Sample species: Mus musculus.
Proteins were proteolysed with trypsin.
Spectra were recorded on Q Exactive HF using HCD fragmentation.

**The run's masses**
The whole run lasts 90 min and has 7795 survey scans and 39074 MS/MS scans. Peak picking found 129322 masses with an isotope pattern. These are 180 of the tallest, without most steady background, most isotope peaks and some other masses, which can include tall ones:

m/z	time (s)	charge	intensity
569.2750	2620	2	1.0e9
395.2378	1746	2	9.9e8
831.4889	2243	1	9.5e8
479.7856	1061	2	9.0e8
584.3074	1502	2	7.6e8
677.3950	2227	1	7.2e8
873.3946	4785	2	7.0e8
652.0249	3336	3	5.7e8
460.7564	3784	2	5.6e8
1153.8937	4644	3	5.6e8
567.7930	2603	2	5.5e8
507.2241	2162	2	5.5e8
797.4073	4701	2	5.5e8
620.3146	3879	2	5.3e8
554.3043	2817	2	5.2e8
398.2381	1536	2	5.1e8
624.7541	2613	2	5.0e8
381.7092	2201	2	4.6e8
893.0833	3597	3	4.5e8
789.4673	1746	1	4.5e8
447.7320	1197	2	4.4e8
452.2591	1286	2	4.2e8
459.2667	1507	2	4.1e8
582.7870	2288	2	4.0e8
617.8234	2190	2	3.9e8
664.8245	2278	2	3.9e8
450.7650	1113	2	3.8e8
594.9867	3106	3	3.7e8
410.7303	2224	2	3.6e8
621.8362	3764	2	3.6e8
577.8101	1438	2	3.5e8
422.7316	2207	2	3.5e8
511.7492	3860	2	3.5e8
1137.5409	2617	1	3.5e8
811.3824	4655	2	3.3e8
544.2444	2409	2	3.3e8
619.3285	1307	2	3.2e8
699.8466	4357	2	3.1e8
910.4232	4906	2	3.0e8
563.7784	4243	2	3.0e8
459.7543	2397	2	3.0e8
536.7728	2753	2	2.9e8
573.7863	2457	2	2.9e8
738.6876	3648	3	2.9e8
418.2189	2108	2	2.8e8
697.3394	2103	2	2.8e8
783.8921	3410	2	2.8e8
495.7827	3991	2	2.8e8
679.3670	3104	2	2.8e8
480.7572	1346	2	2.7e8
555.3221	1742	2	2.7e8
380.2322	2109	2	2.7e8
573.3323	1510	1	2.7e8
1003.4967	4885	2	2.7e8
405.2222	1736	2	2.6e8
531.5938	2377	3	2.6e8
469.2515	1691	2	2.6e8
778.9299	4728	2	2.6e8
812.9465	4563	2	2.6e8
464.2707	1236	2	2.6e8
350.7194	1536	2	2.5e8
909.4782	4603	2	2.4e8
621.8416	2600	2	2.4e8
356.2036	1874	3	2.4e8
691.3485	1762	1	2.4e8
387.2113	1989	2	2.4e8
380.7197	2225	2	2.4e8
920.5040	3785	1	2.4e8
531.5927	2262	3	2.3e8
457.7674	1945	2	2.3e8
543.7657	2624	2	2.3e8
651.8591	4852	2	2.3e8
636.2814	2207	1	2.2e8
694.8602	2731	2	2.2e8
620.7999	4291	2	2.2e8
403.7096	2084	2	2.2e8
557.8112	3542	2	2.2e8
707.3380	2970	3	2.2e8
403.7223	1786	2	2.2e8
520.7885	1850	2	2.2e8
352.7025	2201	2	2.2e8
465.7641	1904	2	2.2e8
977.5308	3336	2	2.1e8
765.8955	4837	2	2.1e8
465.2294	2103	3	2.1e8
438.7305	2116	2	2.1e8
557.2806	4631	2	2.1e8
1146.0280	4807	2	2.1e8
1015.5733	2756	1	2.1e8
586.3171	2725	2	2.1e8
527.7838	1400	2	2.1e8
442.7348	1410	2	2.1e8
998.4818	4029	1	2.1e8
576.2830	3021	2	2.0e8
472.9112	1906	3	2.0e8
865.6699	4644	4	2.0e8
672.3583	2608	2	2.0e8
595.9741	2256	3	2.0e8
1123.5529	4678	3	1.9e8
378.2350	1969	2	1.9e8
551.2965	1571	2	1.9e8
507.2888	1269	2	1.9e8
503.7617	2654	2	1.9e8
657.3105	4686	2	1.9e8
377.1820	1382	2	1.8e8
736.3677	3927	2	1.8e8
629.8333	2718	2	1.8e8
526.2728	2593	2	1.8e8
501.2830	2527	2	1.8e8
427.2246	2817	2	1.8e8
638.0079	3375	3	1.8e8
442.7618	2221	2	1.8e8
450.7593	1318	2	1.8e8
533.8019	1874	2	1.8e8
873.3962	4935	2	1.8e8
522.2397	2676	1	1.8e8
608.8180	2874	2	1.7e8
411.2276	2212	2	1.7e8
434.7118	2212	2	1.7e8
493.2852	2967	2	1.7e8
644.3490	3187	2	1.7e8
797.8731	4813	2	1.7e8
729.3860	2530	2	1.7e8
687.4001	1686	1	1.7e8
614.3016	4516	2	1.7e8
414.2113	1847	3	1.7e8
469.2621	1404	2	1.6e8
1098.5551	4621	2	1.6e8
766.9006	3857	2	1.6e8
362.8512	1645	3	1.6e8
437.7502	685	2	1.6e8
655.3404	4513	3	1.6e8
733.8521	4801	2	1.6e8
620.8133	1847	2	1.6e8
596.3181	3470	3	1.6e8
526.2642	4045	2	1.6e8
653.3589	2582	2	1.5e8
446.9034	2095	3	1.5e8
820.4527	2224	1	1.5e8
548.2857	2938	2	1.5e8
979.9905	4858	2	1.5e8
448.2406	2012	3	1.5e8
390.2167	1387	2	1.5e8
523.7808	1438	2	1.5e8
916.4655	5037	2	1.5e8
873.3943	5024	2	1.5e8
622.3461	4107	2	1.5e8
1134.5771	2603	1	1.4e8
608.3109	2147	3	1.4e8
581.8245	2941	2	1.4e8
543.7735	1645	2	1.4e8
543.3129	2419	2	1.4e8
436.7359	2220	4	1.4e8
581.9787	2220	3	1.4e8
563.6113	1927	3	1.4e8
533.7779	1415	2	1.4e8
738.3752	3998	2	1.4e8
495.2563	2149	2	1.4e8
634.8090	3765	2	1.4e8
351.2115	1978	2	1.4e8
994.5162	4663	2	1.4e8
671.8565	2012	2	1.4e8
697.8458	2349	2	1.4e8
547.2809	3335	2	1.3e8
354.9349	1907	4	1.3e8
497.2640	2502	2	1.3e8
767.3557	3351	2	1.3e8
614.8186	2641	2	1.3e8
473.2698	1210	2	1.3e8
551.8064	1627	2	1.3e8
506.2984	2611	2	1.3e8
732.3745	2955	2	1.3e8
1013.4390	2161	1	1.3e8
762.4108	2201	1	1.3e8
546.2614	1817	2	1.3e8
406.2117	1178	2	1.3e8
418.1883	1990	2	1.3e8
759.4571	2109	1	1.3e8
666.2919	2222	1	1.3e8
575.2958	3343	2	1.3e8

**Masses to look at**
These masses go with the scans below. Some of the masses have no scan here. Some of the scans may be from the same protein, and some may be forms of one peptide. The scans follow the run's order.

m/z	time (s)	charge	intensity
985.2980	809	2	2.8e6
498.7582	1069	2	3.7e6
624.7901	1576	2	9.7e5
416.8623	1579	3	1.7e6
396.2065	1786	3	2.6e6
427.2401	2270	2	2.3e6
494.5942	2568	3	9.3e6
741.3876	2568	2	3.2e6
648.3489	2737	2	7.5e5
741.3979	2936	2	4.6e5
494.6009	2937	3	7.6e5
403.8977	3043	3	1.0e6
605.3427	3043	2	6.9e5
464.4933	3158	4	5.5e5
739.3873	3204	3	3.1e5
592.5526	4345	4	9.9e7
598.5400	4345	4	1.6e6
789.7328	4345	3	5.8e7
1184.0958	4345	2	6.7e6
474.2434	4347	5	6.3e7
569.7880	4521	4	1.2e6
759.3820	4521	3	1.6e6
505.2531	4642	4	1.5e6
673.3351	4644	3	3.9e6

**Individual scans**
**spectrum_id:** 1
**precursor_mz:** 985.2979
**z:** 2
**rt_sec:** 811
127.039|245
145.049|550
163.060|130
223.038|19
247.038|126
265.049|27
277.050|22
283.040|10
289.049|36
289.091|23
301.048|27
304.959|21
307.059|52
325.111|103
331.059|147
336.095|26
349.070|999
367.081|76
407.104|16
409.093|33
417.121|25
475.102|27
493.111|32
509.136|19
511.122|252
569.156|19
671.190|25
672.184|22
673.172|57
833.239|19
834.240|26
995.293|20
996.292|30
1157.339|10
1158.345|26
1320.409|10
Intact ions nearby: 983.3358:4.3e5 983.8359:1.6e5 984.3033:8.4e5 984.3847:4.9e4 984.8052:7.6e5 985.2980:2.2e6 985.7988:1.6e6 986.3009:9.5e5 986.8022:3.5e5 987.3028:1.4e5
Interpreted peaks: nothing assigned
Proposed sequence: unassigned

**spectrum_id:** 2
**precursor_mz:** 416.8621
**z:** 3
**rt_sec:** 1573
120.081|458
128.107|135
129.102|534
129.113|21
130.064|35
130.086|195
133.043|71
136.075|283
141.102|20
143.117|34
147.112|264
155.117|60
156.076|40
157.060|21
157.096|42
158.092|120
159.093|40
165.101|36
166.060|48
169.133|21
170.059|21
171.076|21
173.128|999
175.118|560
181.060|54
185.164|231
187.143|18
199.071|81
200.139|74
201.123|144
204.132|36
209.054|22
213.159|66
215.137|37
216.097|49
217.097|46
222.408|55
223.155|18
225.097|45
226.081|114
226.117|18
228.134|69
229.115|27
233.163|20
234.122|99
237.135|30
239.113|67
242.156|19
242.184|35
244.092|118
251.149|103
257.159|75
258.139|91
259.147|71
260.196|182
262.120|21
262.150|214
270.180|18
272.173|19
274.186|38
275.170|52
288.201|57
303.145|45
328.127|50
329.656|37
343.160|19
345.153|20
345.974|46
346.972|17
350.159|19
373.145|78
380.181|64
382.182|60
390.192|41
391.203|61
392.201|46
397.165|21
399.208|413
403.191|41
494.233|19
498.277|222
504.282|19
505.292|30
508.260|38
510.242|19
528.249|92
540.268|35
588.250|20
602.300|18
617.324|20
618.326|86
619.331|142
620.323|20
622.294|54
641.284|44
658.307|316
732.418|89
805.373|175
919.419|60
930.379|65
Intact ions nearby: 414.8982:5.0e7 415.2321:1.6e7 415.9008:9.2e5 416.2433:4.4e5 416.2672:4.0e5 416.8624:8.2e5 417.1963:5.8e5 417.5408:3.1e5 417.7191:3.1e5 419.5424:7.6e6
Interpreted peaks: 173.128: a2+, 175.118: y1+, 120.081: imm(F), 399.208: y3+, 658.307: y5+, 498.277: y4+, 262.150: y2+, 805.373: y6+, 201.123: b2+, 158.092: y1-NH3+, 244.092: int EN, 226.081: int EN-H2O, 234.122: int NF-CO, 133.043: imm(C(cam)), 919.419: y7+, 382.182: y3-NH3+, 216.097: int EN-CO, 225.097: int HS, 641.284: y5-NH3+, 403.191: y6++, 329.656: y5++, 237.135: int VH, 397.165: int C(cam)VH, 129.113: imm(R), 262.120: int NF, 343.160: int VEN, 350.159: y8+++
Proposed sequence: TVENFC(cam)VHSR [0.99]
Source protein: Peptidylprolyl isomerase domain and WD repeat-containing protein 1 (Ppwd1, Q8CEC6)

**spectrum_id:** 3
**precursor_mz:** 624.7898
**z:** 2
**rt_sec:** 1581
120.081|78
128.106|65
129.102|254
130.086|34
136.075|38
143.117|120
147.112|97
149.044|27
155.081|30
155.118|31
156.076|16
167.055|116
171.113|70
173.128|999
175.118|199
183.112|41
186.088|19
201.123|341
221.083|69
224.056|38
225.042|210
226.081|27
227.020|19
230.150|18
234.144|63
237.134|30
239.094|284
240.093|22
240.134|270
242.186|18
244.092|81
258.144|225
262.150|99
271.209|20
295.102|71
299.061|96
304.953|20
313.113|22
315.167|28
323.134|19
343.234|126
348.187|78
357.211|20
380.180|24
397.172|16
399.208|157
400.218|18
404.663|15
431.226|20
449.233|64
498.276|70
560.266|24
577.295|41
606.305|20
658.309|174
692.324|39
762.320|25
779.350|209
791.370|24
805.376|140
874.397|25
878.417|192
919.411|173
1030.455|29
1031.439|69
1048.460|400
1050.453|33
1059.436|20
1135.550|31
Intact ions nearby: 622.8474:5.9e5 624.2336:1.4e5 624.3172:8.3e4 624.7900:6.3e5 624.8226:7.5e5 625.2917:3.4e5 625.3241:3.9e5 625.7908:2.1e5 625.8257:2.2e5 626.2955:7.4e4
Same neutral mass as scan 2, at another charge and at about the same time. Shared peaks include that scan's b2+, y1+, y2+, y3+, y4+, y5+, y6+ and y7+.
Interpreted peaks: 173.128: a2+, 1048.460: y8+, 201.123: b2+, 175.118: y1+, 658.309: y5+, 919.411: y7+, 399.208: y3+, 805.376: y6+, 262.150: y2+, 244.092: int EN, 120.081: imm(F), 498.276: y4+, 1031.439: y8-NH3+, 183.112: b2-H2O+, 237.134: int VH, 1030.455: y8-H2O+, 226.081: int EN-H2O
Proposed sequence: TVENFC(cam)VHSR [0.99]
Source protein: Peptidylprolyl isomerase domain and WD repeat-containing protein 1 (Ppwd1, Q8CEC6)
Probably co-isolated: LSGIVSDQTNSK (2+), giving 147.112: y1+, 234.144: y2+, 258.144: b3+, 348.187: y3+, 449.233: y4+, 577.295: y5+, 779.350: y7+, 878.417: y8+, 1135.550: y11+

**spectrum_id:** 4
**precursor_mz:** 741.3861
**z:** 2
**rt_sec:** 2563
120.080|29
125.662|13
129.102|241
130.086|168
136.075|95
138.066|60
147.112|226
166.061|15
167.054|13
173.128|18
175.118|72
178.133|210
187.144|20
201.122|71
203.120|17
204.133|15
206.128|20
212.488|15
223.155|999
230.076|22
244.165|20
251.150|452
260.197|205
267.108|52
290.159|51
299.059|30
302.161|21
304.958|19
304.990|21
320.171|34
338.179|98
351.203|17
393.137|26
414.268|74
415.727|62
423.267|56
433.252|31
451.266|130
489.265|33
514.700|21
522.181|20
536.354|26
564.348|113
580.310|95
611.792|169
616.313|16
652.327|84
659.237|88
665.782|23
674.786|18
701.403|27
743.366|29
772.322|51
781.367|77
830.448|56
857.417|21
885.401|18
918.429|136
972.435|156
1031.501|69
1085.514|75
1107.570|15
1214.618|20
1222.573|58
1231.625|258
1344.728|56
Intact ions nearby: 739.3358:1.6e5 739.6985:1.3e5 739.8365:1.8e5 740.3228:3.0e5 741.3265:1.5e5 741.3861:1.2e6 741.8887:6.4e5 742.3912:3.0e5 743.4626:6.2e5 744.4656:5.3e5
Interpreted peaks: 223.155: a2+, 251.150: b2+, 1231.625: y10+, 129.102: y1-H2O+, 147.112: y1+, 260.197: y2+, 611.792: b10++, 130.086: y1-NH3+, 918.429: y7+, 451.266: b4+, 564.348: b5+, 338.179: b3+, 136.075: imm(Y), 652.327: y5+, 781.367: y6+, 201.122: int IS, 1031.501: y8+, 415.727: b7++, 1222.573: b10+, 1344.728: y11+, 423.267: a4+, 830.448: b7+, 267.108: int HE, 320.171: b3-H2O+, 489.265: y4+, 433.252: b4-H2O+, 701.403: b6+, 393.137: int YND, 536.354: a5+, 230.076: int ND, 522.181: int EYND, 1214.618: y10-NH3+, 173.128: int IS-CO, 351.203: b6++, 616.313: y10++, 1107.570: b9+
Proposed sequence: HISLLHEYNDIK [0.99]
Source protein: DNA repair protein SWI5 homolog (Swi5, Q8K3D3)

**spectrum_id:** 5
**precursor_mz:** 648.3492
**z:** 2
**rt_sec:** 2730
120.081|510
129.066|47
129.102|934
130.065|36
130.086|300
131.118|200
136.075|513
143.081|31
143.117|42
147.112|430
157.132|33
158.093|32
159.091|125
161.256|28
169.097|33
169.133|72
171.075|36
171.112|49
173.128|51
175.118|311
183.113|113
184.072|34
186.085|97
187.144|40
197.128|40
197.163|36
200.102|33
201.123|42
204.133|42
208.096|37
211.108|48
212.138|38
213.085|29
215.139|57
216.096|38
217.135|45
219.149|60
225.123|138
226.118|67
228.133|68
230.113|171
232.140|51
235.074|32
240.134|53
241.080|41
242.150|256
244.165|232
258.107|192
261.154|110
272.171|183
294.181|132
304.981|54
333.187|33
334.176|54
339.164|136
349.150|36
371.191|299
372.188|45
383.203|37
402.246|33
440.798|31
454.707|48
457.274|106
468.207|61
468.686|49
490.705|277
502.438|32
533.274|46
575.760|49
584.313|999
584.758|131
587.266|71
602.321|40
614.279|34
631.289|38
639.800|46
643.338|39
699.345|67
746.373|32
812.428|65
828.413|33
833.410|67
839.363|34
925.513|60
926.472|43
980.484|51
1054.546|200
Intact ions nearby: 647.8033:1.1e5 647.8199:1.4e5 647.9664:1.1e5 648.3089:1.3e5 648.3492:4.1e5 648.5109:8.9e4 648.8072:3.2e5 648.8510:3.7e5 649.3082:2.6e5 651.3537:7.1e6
Interpreted peaks: 584.313: y5+, 175.118: y1+, 371.191: b3+, 242.150: b2+, 1054.546: y9+, 225.123: b2-NH3+, 699.345: y6+, 812.428: y7+, 925.513: y8+, 383.203: y3-NH3+, 158.093: y1-NH3+
Proposed sequence: LQELLDPSPQR [0.99]
Source protein: Zinc finger protein 263 (Znf263, Q8CF60)

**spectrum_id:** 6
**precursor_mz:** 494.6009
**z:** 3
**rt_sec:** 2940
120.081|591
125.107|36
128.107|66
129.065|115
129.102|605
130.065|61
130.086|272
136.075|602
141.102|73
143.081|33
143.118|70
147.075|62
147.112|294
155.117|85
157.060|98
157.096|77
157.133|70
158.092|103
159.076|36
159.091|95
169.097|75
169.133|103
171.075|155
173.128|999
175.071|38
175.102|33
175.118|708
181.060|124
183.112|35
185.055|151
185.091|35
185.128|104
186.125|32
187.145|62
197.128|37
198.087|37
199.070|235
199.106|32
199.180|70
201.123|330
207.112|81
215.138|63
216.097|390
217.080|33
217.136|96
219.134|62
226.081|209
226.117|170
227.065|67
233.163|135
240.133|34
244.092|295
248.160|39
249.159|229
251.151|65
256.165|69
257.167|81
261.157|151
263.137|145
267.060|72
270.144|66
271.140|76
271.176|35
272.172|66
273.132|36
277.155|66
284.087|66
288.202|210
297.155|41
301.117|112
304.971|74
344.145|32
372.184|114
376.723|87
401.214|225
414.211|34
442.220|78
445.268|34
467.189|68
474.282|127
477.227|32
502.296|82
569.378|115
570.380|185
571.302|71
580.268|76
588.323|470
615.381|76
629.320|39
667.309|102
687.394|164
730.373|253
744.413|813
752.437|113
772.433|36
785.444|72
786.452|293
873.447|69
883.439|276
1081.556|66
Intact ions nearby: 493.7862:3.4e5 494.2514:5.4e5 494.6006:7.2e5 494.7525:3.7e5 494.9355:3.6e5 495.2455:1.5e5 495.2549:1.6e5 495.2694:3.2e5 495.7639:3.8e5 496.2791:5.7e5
Interpreted peaks: 173.128: a2+, 129.102: y1-H2O+, 201.123: b2+, 147.112: y1+, 130.086: y1-NH3+, 261.157: y2+, 372.184: y3-NH3+, 752.437: y6+, 376.723: y6++, 502.296: y4+, 615.381: y5+, 467.189: int DDVH, 270.144: b3-H2O+, 1081.556: y9+, 183.112: b2-H2O+, 344.145: int IDD
Proposed sequence: LSSIDDVHLIQNK [0.99]
Source protein: Angiogenic factor with G patch and FHA domains 1 (Aggf1, Q7TN31)

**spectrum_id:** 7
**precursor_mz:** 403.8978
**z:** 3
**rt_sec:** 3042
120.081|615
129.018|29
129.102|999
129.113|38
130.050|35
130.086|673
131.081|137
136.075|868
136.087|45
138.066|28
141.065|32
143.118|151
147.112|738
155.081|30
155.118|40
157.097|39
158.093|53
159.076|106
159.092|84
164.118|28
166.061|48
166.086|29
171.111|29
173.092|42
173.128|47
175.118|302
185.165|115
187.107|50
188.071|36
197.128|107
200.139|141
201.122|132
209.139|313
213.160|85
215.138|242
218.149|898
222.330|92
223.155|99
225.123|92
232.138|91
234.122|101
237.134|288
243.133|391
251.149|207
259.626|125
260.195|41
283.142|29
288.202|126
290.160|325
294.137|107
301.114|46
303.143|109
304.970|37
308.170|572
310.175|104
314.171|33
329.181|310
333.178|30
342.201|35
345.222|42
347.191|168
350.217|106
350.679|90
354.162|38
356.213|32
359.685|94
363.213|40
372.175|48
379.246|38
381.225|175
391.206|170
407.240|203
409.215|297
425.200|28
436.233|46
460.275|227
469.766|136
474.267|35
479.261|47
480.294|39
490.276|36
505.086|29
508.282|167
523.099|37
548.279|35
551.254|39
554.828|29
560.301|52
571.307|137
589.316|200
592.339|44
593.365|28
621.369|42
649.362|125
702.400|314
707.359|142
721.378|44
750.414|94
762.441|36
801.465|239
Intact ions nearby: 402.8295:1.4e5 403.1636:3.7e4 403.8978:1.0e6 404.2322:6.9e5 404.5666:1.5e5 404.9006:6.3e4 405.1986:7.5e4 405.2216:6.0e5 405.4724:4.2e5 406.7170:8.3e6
Interpreted peaks: 129.102: y1-H2O+, 218.149: y2+, 147.112: y1+, 130.086: y1-NH3+, 308.170: int GLH, 702.400: y6+, 329.181: y3-H2O+, 409.215: b4+, 801.465: y7+, 460.275: y4+, 407.240: int GLHV, 589.316: y5+, 381.225: a4+, 391.206: b4-H2O+, 347.191: y3+, 508.282: b5+, 200.139: y2-H2O+, 131.081: a2+, 571.307: y5-H2O+, 469.766: y8++, 201.122: y2-NH3+, 159.076: b2+, 350.217: int LHV, 750.414: b7+, 372.175: int ELE, 479.261: int HVLE, 621.369: b6+, 480.294: a5+, 354.162: int ELE-H2O, 490.276: b5-H2O+, 342.201: int VLE, 314.171: int LEA, 141.065: b2-H2O+
Proposed sequence: TGLHVLELEAK [0.99]
Source protein: a variant or close relative of CAP-Gly domain-containing linker protein 1 (Clip1, Q922J3)

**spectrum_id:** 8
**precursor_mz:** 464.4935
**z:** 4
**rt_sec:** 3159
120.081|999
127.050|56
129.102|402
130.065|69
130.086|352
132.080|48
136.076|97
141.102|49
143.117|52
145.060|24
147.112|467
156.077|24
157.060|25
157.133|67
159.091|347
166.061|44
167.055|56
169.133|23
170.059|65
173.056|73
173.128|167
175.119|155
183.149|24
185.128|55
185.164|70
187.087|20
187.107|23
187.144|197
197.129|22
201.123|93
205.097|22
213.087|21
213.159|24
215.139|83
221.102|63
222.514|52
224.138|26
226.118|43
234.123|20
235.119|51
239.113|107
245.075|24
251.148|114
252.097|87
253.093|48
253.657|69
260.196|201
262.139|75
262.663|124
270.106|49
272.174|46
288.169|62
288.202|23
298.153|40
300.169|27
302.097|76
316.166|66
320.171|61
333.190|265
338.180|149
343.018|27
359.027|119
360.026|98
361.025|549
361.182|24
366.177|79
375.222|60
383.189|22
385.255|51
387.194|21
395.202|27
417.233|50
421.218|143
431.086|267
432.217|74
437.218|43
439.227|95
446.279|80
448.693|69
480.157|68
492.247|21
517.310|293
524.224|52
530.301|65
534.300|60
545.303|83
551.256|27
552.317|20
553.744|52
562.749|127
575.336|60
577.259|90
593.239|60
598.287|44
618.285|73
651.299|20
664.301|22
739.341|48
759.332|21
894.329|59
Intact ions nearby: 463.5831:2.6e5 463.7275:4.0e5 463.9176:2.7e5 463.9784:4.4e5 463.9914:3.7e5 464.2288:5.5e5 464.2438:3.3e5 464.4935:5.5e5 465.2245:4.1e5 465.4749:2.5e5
Interpreted peaks: 147.112: y1+, 129.102: y1-H2O+, 130.086: y1-NH3+, 159.091: imm(W), 517.310: y4+, 333.190: y2+, 338.180: a3+, 562.749: b10++, 201.123: a2+, 446.279: y3+, 366.177: b3+, 316.166: y2-NH3+, 553.744: b10-H2O++, 437.218: b4+, 551.256: b5+
Proposed sequence: LDHANKENSDVIALWK with an M+2 precursor [0.99]
Source protein: CAP-Gly domain-containing linker protein 1 (Clip1, Q922J3)

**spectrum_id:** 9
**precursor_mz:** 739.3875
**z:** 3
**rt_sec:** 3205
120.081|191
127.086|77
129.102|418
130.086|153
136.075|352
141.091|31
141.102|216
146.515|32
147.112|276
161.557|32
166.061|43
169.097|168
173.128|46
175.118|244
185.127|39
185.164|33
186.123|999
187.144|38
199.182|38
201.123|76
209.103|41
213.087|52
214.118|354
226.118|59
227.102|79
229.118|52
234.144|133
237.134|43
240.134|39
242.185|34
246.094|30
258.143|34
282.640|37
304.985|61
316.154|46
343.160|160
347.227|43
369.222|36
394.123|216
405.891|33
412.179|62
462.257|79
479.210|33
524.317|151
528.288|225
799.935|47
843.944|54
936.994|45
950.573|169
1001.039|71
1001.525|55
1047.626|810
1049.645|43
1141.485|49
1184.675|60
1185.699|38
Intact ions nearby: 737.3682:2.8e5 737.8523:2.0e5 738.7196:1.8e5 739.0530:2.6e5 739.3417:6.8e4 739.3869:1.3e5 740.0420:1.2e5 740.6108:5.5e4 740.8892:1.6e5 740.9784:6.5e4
Interpreted peaks: 186.123: a2+, 1047.626: y10+, 214.118: b2+, 175.118: y1+, 528.288: y5+, 950.573: y9+, 343.160: b3+, 524.317: y10++, 227.102: int PE, 201.123: int VE-CO, 412.179: b4-H2O+, 1184.675: y11+, 229.118: int VE, 799.935: y15++
Proposed sequence: NVESVSPESTHPPVLLPGQAR with an M+2 precursor [0.90]
Source protein: Zinc finger protein 263 (Znf263, Q8CF60)

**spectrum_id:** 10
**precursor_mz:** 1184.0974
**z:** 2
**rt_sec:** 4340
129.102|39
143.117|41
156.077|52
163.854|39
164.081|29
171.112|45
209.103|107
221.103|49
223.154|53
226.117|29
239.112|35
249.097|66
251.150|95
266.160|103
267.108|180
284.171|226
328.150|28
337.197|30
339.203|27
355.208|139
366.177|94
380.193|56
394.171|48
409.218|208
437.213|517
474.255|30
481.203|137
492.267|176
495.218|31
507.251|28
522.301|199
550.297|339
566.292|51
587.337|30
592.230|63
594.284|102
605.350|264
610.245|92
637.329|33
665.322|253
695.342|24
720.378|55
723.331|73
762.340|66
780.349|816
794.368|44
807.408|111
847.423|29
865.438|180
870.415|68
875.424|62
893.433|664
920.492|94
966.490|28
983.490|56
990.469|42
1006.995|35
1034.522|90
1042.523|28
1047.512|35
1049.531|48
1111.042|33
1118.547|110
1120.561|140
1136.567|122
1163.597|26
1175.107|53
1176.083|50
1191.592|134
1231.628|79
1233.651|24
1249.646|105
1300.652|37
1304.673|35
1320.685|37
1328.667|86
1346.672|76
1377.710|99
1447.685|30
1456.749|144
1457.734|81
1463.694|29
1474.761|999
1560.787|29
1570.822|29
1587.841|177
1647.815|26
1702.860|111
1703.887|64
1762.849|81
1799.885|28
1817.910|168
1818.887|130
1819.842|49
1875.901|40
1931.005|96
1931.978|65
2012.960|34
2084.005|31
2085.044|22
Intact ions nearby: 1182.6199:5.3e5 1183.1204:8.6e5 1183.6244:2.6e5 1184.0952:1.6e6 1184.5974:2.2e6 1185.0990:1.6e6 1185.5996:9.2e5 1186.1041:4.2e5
Interpreted peaks: 1474.761: y14+, 780.349: b7+, 893.433: b8+, 437.213: b4+, 550.297: b5+, 605.350: y5+, 665.322: b6+, 284.171: y2+, 409.218: a4+, 522.301: a5+, 267.108: int EH, 865.438: a8+, 1587.841: y15+, 492.267: y4+, 1817.910: y17+, 1456.749: y14-H2O+, 355.208: y3+, 481.203: int HLDD, 1136.567: y10+, 1702.860: y16+, 807.408: y7+, 1118.547: b11+, 209.103: int HA, 1249.646: y11+, 266.160: y2-H2O+, 1377.710: y13+, 251.150: int HL, 366.177: int VEH, 920.492: y8+, 1034.522: y19++, 1457.734: y14-NH3+, 1762.849: b17+, 1231.628: b12+, 249.097: int EH-H2O, 762.340: b7-H2O+, 875.424: b8-H2O+, 380.193: int EHL, 720.378: y6+, 223.154: int HL-CO, 1049.531: y9+, 171.112: b2+, 143.117: a2+, 129.102: y1-H2O+, 1320.685: y12+, 1300.652: b13-H2O+, 1006.995: b19++, 239.112: int EH-CO, 1047.512: b10+, 1111.042: b21++, 637.329: a6+, 495.218: int EHLD, 2084.005: b20+, 474.255: y4-H2O+, 337.197: y3-H2O+, 1560.787: b15+, 226.117: int PGA, 1570.822: y15-NH3+, 1042.523: b20++, 1799.885: y17-H2O+, 339.203: int LPGA, 1647.815: b16+
Proposed sequence: AVEHLDDLPGALSELSDLHAHK [0.99]
Source protein: Hemoglobin subunit alpha (HBA, P01966, Bos taurus) (or a close relative), a common contaminant

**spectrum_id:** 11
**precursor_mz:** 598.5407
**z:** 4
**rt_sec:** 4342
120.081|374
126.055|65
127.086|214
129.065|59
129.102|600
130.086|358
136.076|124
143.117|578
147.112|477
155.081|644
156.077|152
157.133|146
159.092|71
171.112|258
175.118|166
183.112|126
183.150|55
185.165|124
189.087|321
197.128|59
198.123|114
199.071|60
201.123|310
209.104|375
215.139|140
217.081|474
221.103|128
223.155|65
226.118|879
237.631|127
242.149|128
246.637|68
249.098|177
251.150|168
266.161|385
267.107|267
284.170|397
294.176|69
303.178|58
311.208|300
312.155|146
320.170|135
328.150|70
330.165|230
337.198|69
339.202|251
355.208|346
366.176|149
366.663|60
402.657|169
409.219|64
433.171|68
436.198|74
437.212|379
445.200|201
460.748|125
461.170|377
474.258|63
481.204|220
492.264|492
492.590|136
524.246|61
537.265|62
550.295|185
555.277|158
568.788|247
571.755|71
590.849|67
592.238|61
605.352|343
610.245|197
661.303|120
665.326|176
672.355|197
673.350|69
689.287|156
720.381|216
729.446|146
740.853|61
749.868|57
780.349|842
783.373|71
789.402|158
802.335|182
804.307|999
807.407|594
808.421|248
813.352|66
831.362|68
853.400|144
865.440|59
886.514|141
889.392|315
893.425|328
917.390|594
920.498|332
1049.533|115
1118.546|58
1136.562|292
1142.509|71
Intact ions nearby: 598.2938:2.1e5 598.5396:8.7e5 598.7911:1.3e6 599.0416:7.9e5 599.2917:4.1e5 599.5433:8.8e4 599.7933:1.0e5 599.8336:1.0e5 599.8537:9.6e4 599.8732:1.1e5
Relative to scan 10, this peptide measures about 23.95 Da heavier. The peaks in common include scan 10's y3+, y4+, y5+, y6+, y7+, y8+, y9+ and y10+. Moved by the same mass: that scan's b6+ to 689.287, b7+ to 804.307, b8+ to 917.390, b11+ to 1142.509.
Interpreted peaks: 804.307: b7+, 226.118: int PGA, 129.102: y1-H2O+, 807.407: y7+, 917.390: b8+, 143.117: a2+, 492.264: y4+, 147.112: y1+, 284.170: y2+, 266.161: y2-H2O+, 437.212: b4+, 130.086: y1-NH3+, 355.208: y3+, 605.352: y5+, 920.498: y8+, 889.392: a8+, 1136.562: y10+, 171.112: b2+, 339.202: int LPGA, 568.788: y10++, 330.165: int LSE, 720.381: y6+, 550.295: b5+, 402.657: b7++, 555.277: int PGALSE, 789.402: y7-H2O+, 689.287: b6+, 366.176: int VEH, 312.155: int LSE-H2O, 242.149: int GAL, 460.748: y8++, 1049.533: y9+, 1142.509: b11+, 571.755: b11++, 337.198: y3-H2O+, 246.637: y4++, 409.219: a4+, 474.258: y4-H2O+, 1118.546: y10-H2O+, 303.178: y5++
Proposed sequence: AVEHLDDLPGALSELSDLHAHK and an aluminium ion in place of three protons (+23.958 Da), position not fixed by the fragments [0.90]
Source protein: Hemoglobin subunit alpha (HBA, P01966, Bos taurus) (or a close relative), a common contaminant

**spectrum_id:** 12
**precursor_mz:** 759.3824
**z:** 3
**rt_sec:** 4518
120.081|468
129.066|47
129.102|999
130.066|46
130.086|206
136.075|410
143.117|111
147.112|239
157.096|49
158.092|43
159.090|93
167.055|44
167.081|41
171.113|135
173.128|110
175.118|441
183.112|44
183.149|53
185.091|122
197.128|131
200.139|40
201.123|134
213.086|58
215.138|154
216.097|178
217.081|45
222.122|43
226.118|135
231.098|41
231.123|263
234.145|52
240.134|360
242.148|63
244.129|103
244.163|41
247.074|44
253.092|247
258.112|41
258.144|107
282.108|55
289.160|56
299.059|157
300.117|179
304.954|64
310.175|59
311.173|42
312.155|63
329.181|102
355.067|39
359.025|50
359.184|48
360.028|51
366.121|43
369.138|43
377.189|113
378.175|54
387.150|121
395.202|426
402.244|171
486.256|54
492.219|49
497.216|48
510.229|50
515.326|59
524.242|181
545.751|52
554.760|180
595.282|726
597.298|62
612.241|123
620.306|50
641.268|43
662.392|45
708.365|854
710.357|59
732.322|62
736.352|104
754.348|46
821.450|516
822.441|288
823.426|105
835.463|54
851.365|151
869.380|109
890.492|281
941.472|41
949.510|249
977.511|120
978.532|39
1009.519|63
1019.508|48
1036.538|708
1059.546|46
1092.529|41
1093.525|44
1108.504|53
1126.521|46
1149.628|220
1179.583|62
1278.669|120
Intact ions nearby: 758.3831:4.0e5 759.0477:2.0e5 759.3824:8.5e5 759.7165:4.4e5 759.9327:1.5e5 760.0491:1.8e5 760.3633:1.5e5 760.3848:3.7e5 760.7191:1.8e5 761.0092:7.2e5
Interpreted peaks: 708.365: y6+, 595.282: y5+, 1036.538: y9+, 821.450: y7+, 175.118: y1+, 395.202: b3+, 136.075: imm(Y), 240.134: b2-H2O+, 949.510: y8+, 253.092: int HD, 1149.628: y10+, 524.242: y4+, 554.760: b9-H2O++, 216.097: int SQ, 851.365: b7-H2O+, 201.123: int IS, 1278.669: y11+, 377.189: b3-H2O+, 173.128: int IS-CO, 869.380: b7+, 258.144: b2+, 736.352: b6-H2O+, 244.129: int DK, 329.181: int ISQ, 242.148: int QL, 486.256: int LDKE, 378.175: b3-NH3+, 1108.504: b9-H2O+, 620.306: b10++, 510.229: b4+, 492.219: b4-H2O+, 497.216: int HDML, 1019.508: y9-NH3+, 754.348: b6+, 1126.521: b9+, 247.074: int DM, 183.112: int IS-H2O, 641.268: b5+, 158.092: y1-NH3+, 311.173: int ISQ-H2O
Proposed sequence: EKHDMLDKEISQLIAEGYR with an M+1 precursor [0.99]
Source protein: DNA repair protein SWI5 homolog (Swi5, Q8K3D3)

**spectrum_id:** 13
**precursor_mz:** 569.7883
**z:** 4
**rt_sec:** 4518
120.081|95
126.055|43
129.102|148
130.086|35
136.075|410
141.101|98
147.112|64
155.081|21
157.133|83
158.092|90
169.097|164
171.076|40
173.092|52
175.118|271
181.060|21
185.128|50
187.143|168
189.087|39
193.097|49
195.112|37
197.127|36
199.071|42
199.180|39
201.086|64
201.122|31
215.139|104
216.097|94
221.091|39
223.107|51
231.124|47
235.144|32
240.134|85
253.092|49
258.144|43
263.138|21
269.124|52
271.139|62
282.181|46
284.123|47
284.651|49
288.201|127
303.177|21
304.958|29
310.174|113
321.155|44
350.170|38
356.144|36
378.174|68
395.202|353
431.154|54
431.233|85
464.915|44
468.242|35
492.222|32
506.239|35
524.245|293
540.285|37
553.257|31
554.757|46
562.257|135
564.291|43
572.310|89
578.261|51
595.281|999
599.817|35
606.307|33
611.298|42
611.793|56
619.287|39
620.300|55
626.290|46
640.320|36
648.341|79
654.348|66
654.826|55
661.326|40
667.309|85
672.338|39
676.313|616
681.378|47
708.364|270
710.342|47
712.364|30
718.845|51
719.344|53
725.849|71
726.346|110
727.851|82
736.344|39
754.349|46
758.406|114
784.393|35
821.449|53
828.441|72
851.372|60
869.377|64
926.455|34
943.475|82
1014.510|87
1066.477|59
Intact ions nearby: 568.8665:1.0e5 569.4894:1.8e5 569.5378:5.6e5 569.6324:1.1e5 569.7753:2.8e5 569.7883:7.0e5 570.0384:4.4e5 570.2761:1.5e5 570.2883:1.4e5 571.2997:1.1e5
Interpreted peaks: 595.281: y5+, 136.075: imm(Y), 395.202: b3+, 524.245: y4+, 175.118: y1+, 708.364: y6+, 216.097: int SQ, 158.092: y1-NH3+, 240.134: b2-H2O+, 157.133: int IA-CO, 727.851: b12++, 378.174: b3-NH3+, 869.377: b7+, 201.086: int AE, 851.372: b7-H2O+, 611.793: b10-NH3++, 620.300: b10++, 821.449: y7+, 719.344: b12-H2O++ isotope, 173.092: int AE-CO, 718.845: b12-H2O++, 578.261: y5-NH3+, 185.128: int IA, 193.097: int GY-CO, 253.092: int HD, 554.757: b9-H2O++, 754.349: b6+, 321.155: y2-NH3+, 258.144: b2+, 611.298: b10-H2O++, 736.344: b6-H2O+, 221.091: int GY, 784.393: b13++, 506.239: y4-H2O+, 492.222: b4-H2O+, 201.122: int IS
Proposed sequence: EKHDMLDKEISQLIAEGYR with an M+1 precursor [0.99]
Source protein: DNA repair protein SWI5 homolog (Swi5, Q8K3D3)

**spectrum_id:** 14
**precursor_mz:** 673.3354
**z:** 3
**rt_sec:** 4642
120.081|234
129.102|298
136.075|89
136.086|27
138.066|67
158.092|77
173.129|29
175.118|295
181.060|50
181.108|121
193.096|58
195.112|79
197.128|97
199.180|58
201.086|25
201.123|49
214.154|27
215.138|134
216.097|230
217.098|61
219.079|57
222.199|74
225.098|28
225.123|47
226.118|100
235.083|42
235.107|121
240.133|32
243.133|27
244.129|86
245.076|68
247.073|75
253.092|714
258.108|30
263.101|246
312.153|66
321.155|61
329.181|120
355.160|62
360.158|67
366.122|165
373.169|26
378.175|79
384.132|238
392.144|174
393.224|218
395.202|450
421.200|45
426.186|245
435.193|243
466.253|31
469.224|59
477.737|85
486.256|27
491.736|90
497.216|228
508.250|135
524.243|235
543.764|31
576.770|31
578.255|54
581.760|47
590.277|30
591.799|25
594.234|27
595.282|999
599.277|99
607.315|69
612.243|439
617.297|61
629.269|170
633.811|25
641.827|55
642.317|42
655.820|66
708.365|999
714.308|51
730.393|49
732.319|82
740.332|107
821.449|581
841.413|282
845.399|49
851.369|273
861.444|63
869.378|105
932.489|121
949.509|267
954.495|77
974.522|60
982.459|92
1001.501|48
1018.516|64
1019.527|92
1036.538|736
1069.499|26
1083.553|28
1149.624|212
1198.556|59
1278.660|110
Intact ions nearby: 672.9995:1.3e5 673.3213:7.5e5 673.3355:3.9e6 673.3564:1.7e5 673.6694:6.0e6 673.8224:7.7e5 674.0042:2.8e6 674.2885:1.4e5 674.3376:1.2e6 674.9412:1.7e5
Interpreted peaks: 595.282: y5+, 708.365: y6+, 1036.538: y9+, 253.092: b2+, 821.449: y7+, 395.202: y3+, 612.243: b5+, 175.118: y1+, 851.369: b7-H2O+, 949.509: y8+, 426.186: b7-H2O++, 435.193: b7++, 384.132: b3+, 524.243: y4+, 216.097: int SQ, 497.216: b4+, 1149.624: y10+, 366.122: b3-H2O+, 215.138: int EI-CO, 932.489: y8-NH3+, 329.181: int ISQ, 1278.660: y11+, 740.332: b6+, 869.378: b7+, 599.277: b10++, 982.459: b8+, 491.736: b8++, 136.075: imm(Y), 244.129: int DK, 378.175: y3-NH3+, 158.092: y1-NH3+, 247.073: int DM, 360.158: int DML, 655.820: b11++, 355.160: int DKE-H2O, 321.155: y2-NH3+, 469.224: a4+, 219.079: int DM-CO, 578.255: y5-NH3+, 201.123: int IS, 225.123: int EI-H2O, 235.083: b2-H2O+, 466.253: y8-H2O++, 258.108: int AEG, 590.277: b10-H2O++, 173.129: int IS-CO, 225.098: a2+, 594.234: b5-H2O+, 243.133: int EI, 486.256: int LDKE, 1069.499: b9+, 373.169: int DKE, 201.086: int AE
Proposed sequence: HDMLDKEISQLIAEGYR [0.99]
Source protein: DNA repair protein SWI5 homolog (Swi5, Q8K3D3)

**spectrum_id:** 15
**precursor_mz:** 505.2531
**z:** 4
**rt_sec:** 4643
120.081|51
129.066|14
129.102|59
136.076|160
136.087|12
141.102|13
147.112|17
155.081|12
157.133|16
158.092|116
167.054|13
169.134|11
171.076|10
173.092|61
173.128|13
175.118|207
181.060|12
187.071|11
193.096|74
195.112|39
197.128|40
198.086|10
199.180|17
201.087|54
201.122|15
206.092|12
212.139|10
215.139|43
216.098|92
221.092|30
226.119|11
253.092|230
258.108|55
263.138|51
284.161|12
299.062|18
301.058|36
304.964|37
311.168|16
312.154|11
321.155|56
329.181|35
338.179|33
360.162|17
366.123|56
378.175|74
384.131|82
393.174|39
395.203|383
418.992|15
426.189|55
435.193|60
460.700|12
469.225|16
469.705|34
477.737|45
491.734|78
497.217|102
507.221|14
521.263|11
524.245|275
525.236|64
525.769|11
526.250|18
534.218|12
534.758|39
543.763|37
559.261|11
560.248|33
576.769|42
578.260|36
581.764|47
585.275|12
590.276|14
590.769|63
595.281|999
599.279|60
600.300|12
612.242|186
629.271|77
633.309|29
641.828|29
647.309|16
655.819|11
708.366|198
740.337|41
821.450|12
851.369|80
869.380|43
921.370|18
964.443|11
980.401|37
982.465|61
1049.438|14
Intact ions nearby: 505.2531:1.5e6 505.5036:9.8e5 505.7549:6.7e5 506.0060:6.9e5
Same neutral mass as scan 14, in a different charge state and at about the same time. Recurring here: that scan's b10++, b11++, y1+, y3+, y4+, y5+, y6+ and y7+.
Interpreted peaks: 595.281: y5+, 395.203: y3+, 524.245: y4+, 253.092: b2+, 175.118: y1+, 708.366: y6+, 612.242: b5+, 136.076: imm(Y), 158.092: y1-NH3+, 497.217: b4+, 216.098: int SQ, 384.131: b3+, 851.369: b7-H2O+, 491.734: b8++, 193.096: int GY-CO, 378.175: y3-NH3+, 590.769: b10-NH3++, 173.092: int AE-CO, 982.465: b8+, 599.279: b10++, 435.193: b7++, 321.155: y2-NH3+, 366.123: b3-H2O+, 258.108: int AEG, 426.189: b7-H2O++, 201.087: int AE, 869.380: b7+, 740.337: b6+, 578.260: y5-NH3+, 329.181: int ISQ, 338.179: y2+, 221.092: int GY, 526.250: b9-H2O++, 647.309: b11-NH3++, 311.168: int ISQ-H2O, 201.122: int IS, 590.276: b10-H2O++, 507.221: y4-NH3+, 173.128: int IS-CO, 821.450: y7+, 187.071: int EG, 655.819: b11++, 198.086: int SQ-H2O
Proposed sequence: HDMLDKEISQLIAEGYR [0.99]
Source protein: DNA repair protein SWI5 homolog (Swi5, Q8K3D3)

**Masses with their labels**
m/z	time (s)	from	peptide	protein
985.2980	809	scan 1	no label	-
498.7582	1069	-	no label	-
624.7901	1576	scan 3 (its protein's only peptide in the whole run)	TVENFC(cam)VHSR	Ppwd1 (rests on one peptide)
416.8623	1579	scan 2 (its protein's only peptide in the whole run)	TVENFC(cam)VHSR	Ppwd1 (rests on one peptide)
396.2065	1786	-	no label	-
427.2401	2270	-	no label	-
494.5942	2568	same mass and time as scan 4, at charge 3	HISLLHEYNDIK	Swi5
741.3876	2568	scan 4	HISLLHEYNDIK	Swi5
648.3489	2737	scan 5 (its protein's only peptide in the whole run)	LQELLDPSPQR	Znf263 (rests on one peptide)
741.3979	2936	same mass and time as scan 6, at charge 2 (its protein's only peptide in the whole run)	LSSIDDVHLIQNK	Aggf1 (rests on one peptide)
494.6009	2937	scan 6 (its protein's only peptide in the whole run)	LSSIDDVHLIQNK	Aggf1 (rests on one peptide)
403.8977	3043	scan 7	TGLHVLELEAK	a variant or close relative of Clip1
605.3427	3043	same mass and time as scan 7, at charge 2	TGLHVLELEAK	a variant or close relative of Clip1
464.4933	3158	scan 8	LDHANKENSDVIALWK with an M+2 precursor	Clip1
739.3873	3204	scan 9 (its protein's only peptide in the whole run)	NVESVSPESTHPPVLLPGQAR with an M+2 precursor	Znf263 (rests on one peptide)
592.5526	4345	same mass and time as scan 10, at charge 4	AVEHLDDLPGALSELSDLHAHK	HBA of Bos taurus (or a close relative), a contaminant
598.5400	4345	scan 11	AVEHLDDLPGALSELSDLHAHK plus an aluminium ion in place of three protons (+23.958 Da), site not determined	HBA of Bos taurus (or a close relative), a contaminant
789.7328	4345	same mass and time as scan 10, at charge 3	AVEHLDDLPGALSELSDLHAHK	HBA of Bos taurus (or a close relative), a contaminant
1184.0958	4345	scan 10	AVEHLDDLPGALSELSDLHAHK	HBA of Bos taurus (or a close relative), a contaminant
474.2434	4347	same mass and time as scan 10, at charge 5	AVEHLDDLPGALSELSDLHAHK	HBA of Bos taurus (or a close relative), a contaminant
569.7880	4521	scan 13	EKHDMLDKEISQLIAEGYR with an M+1 precursor	Swi5
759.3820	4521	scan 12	EKHDMLDKEISQLIAEGYR with an M+1 precursor	Swi5
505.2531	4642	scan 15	HDMLDKEISQLIAEGYR	Swi5
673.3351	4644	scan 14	HDMLDKEISQLIAEGYR	Swi5

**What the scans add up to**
- Scans 4, 12, 13, 14 and 15: 3 peptides of DNA repair protein SWI5 homolog (Swi5, Q8K3D3). These scans cover residues 22-40 and 47-58 of its 89 residues.
- Scans 5 and 9: 2 peptides of Zinc finger protein 263 (Znf263, Q8CF60). These scans cover residues 173-183 and 307-327 of its 680 residues.
- Scans 7 and 8: 2 peptides of CAP-Gly domain-containing linker protein 1 (Clip1, Q922J3) or of its close relatives.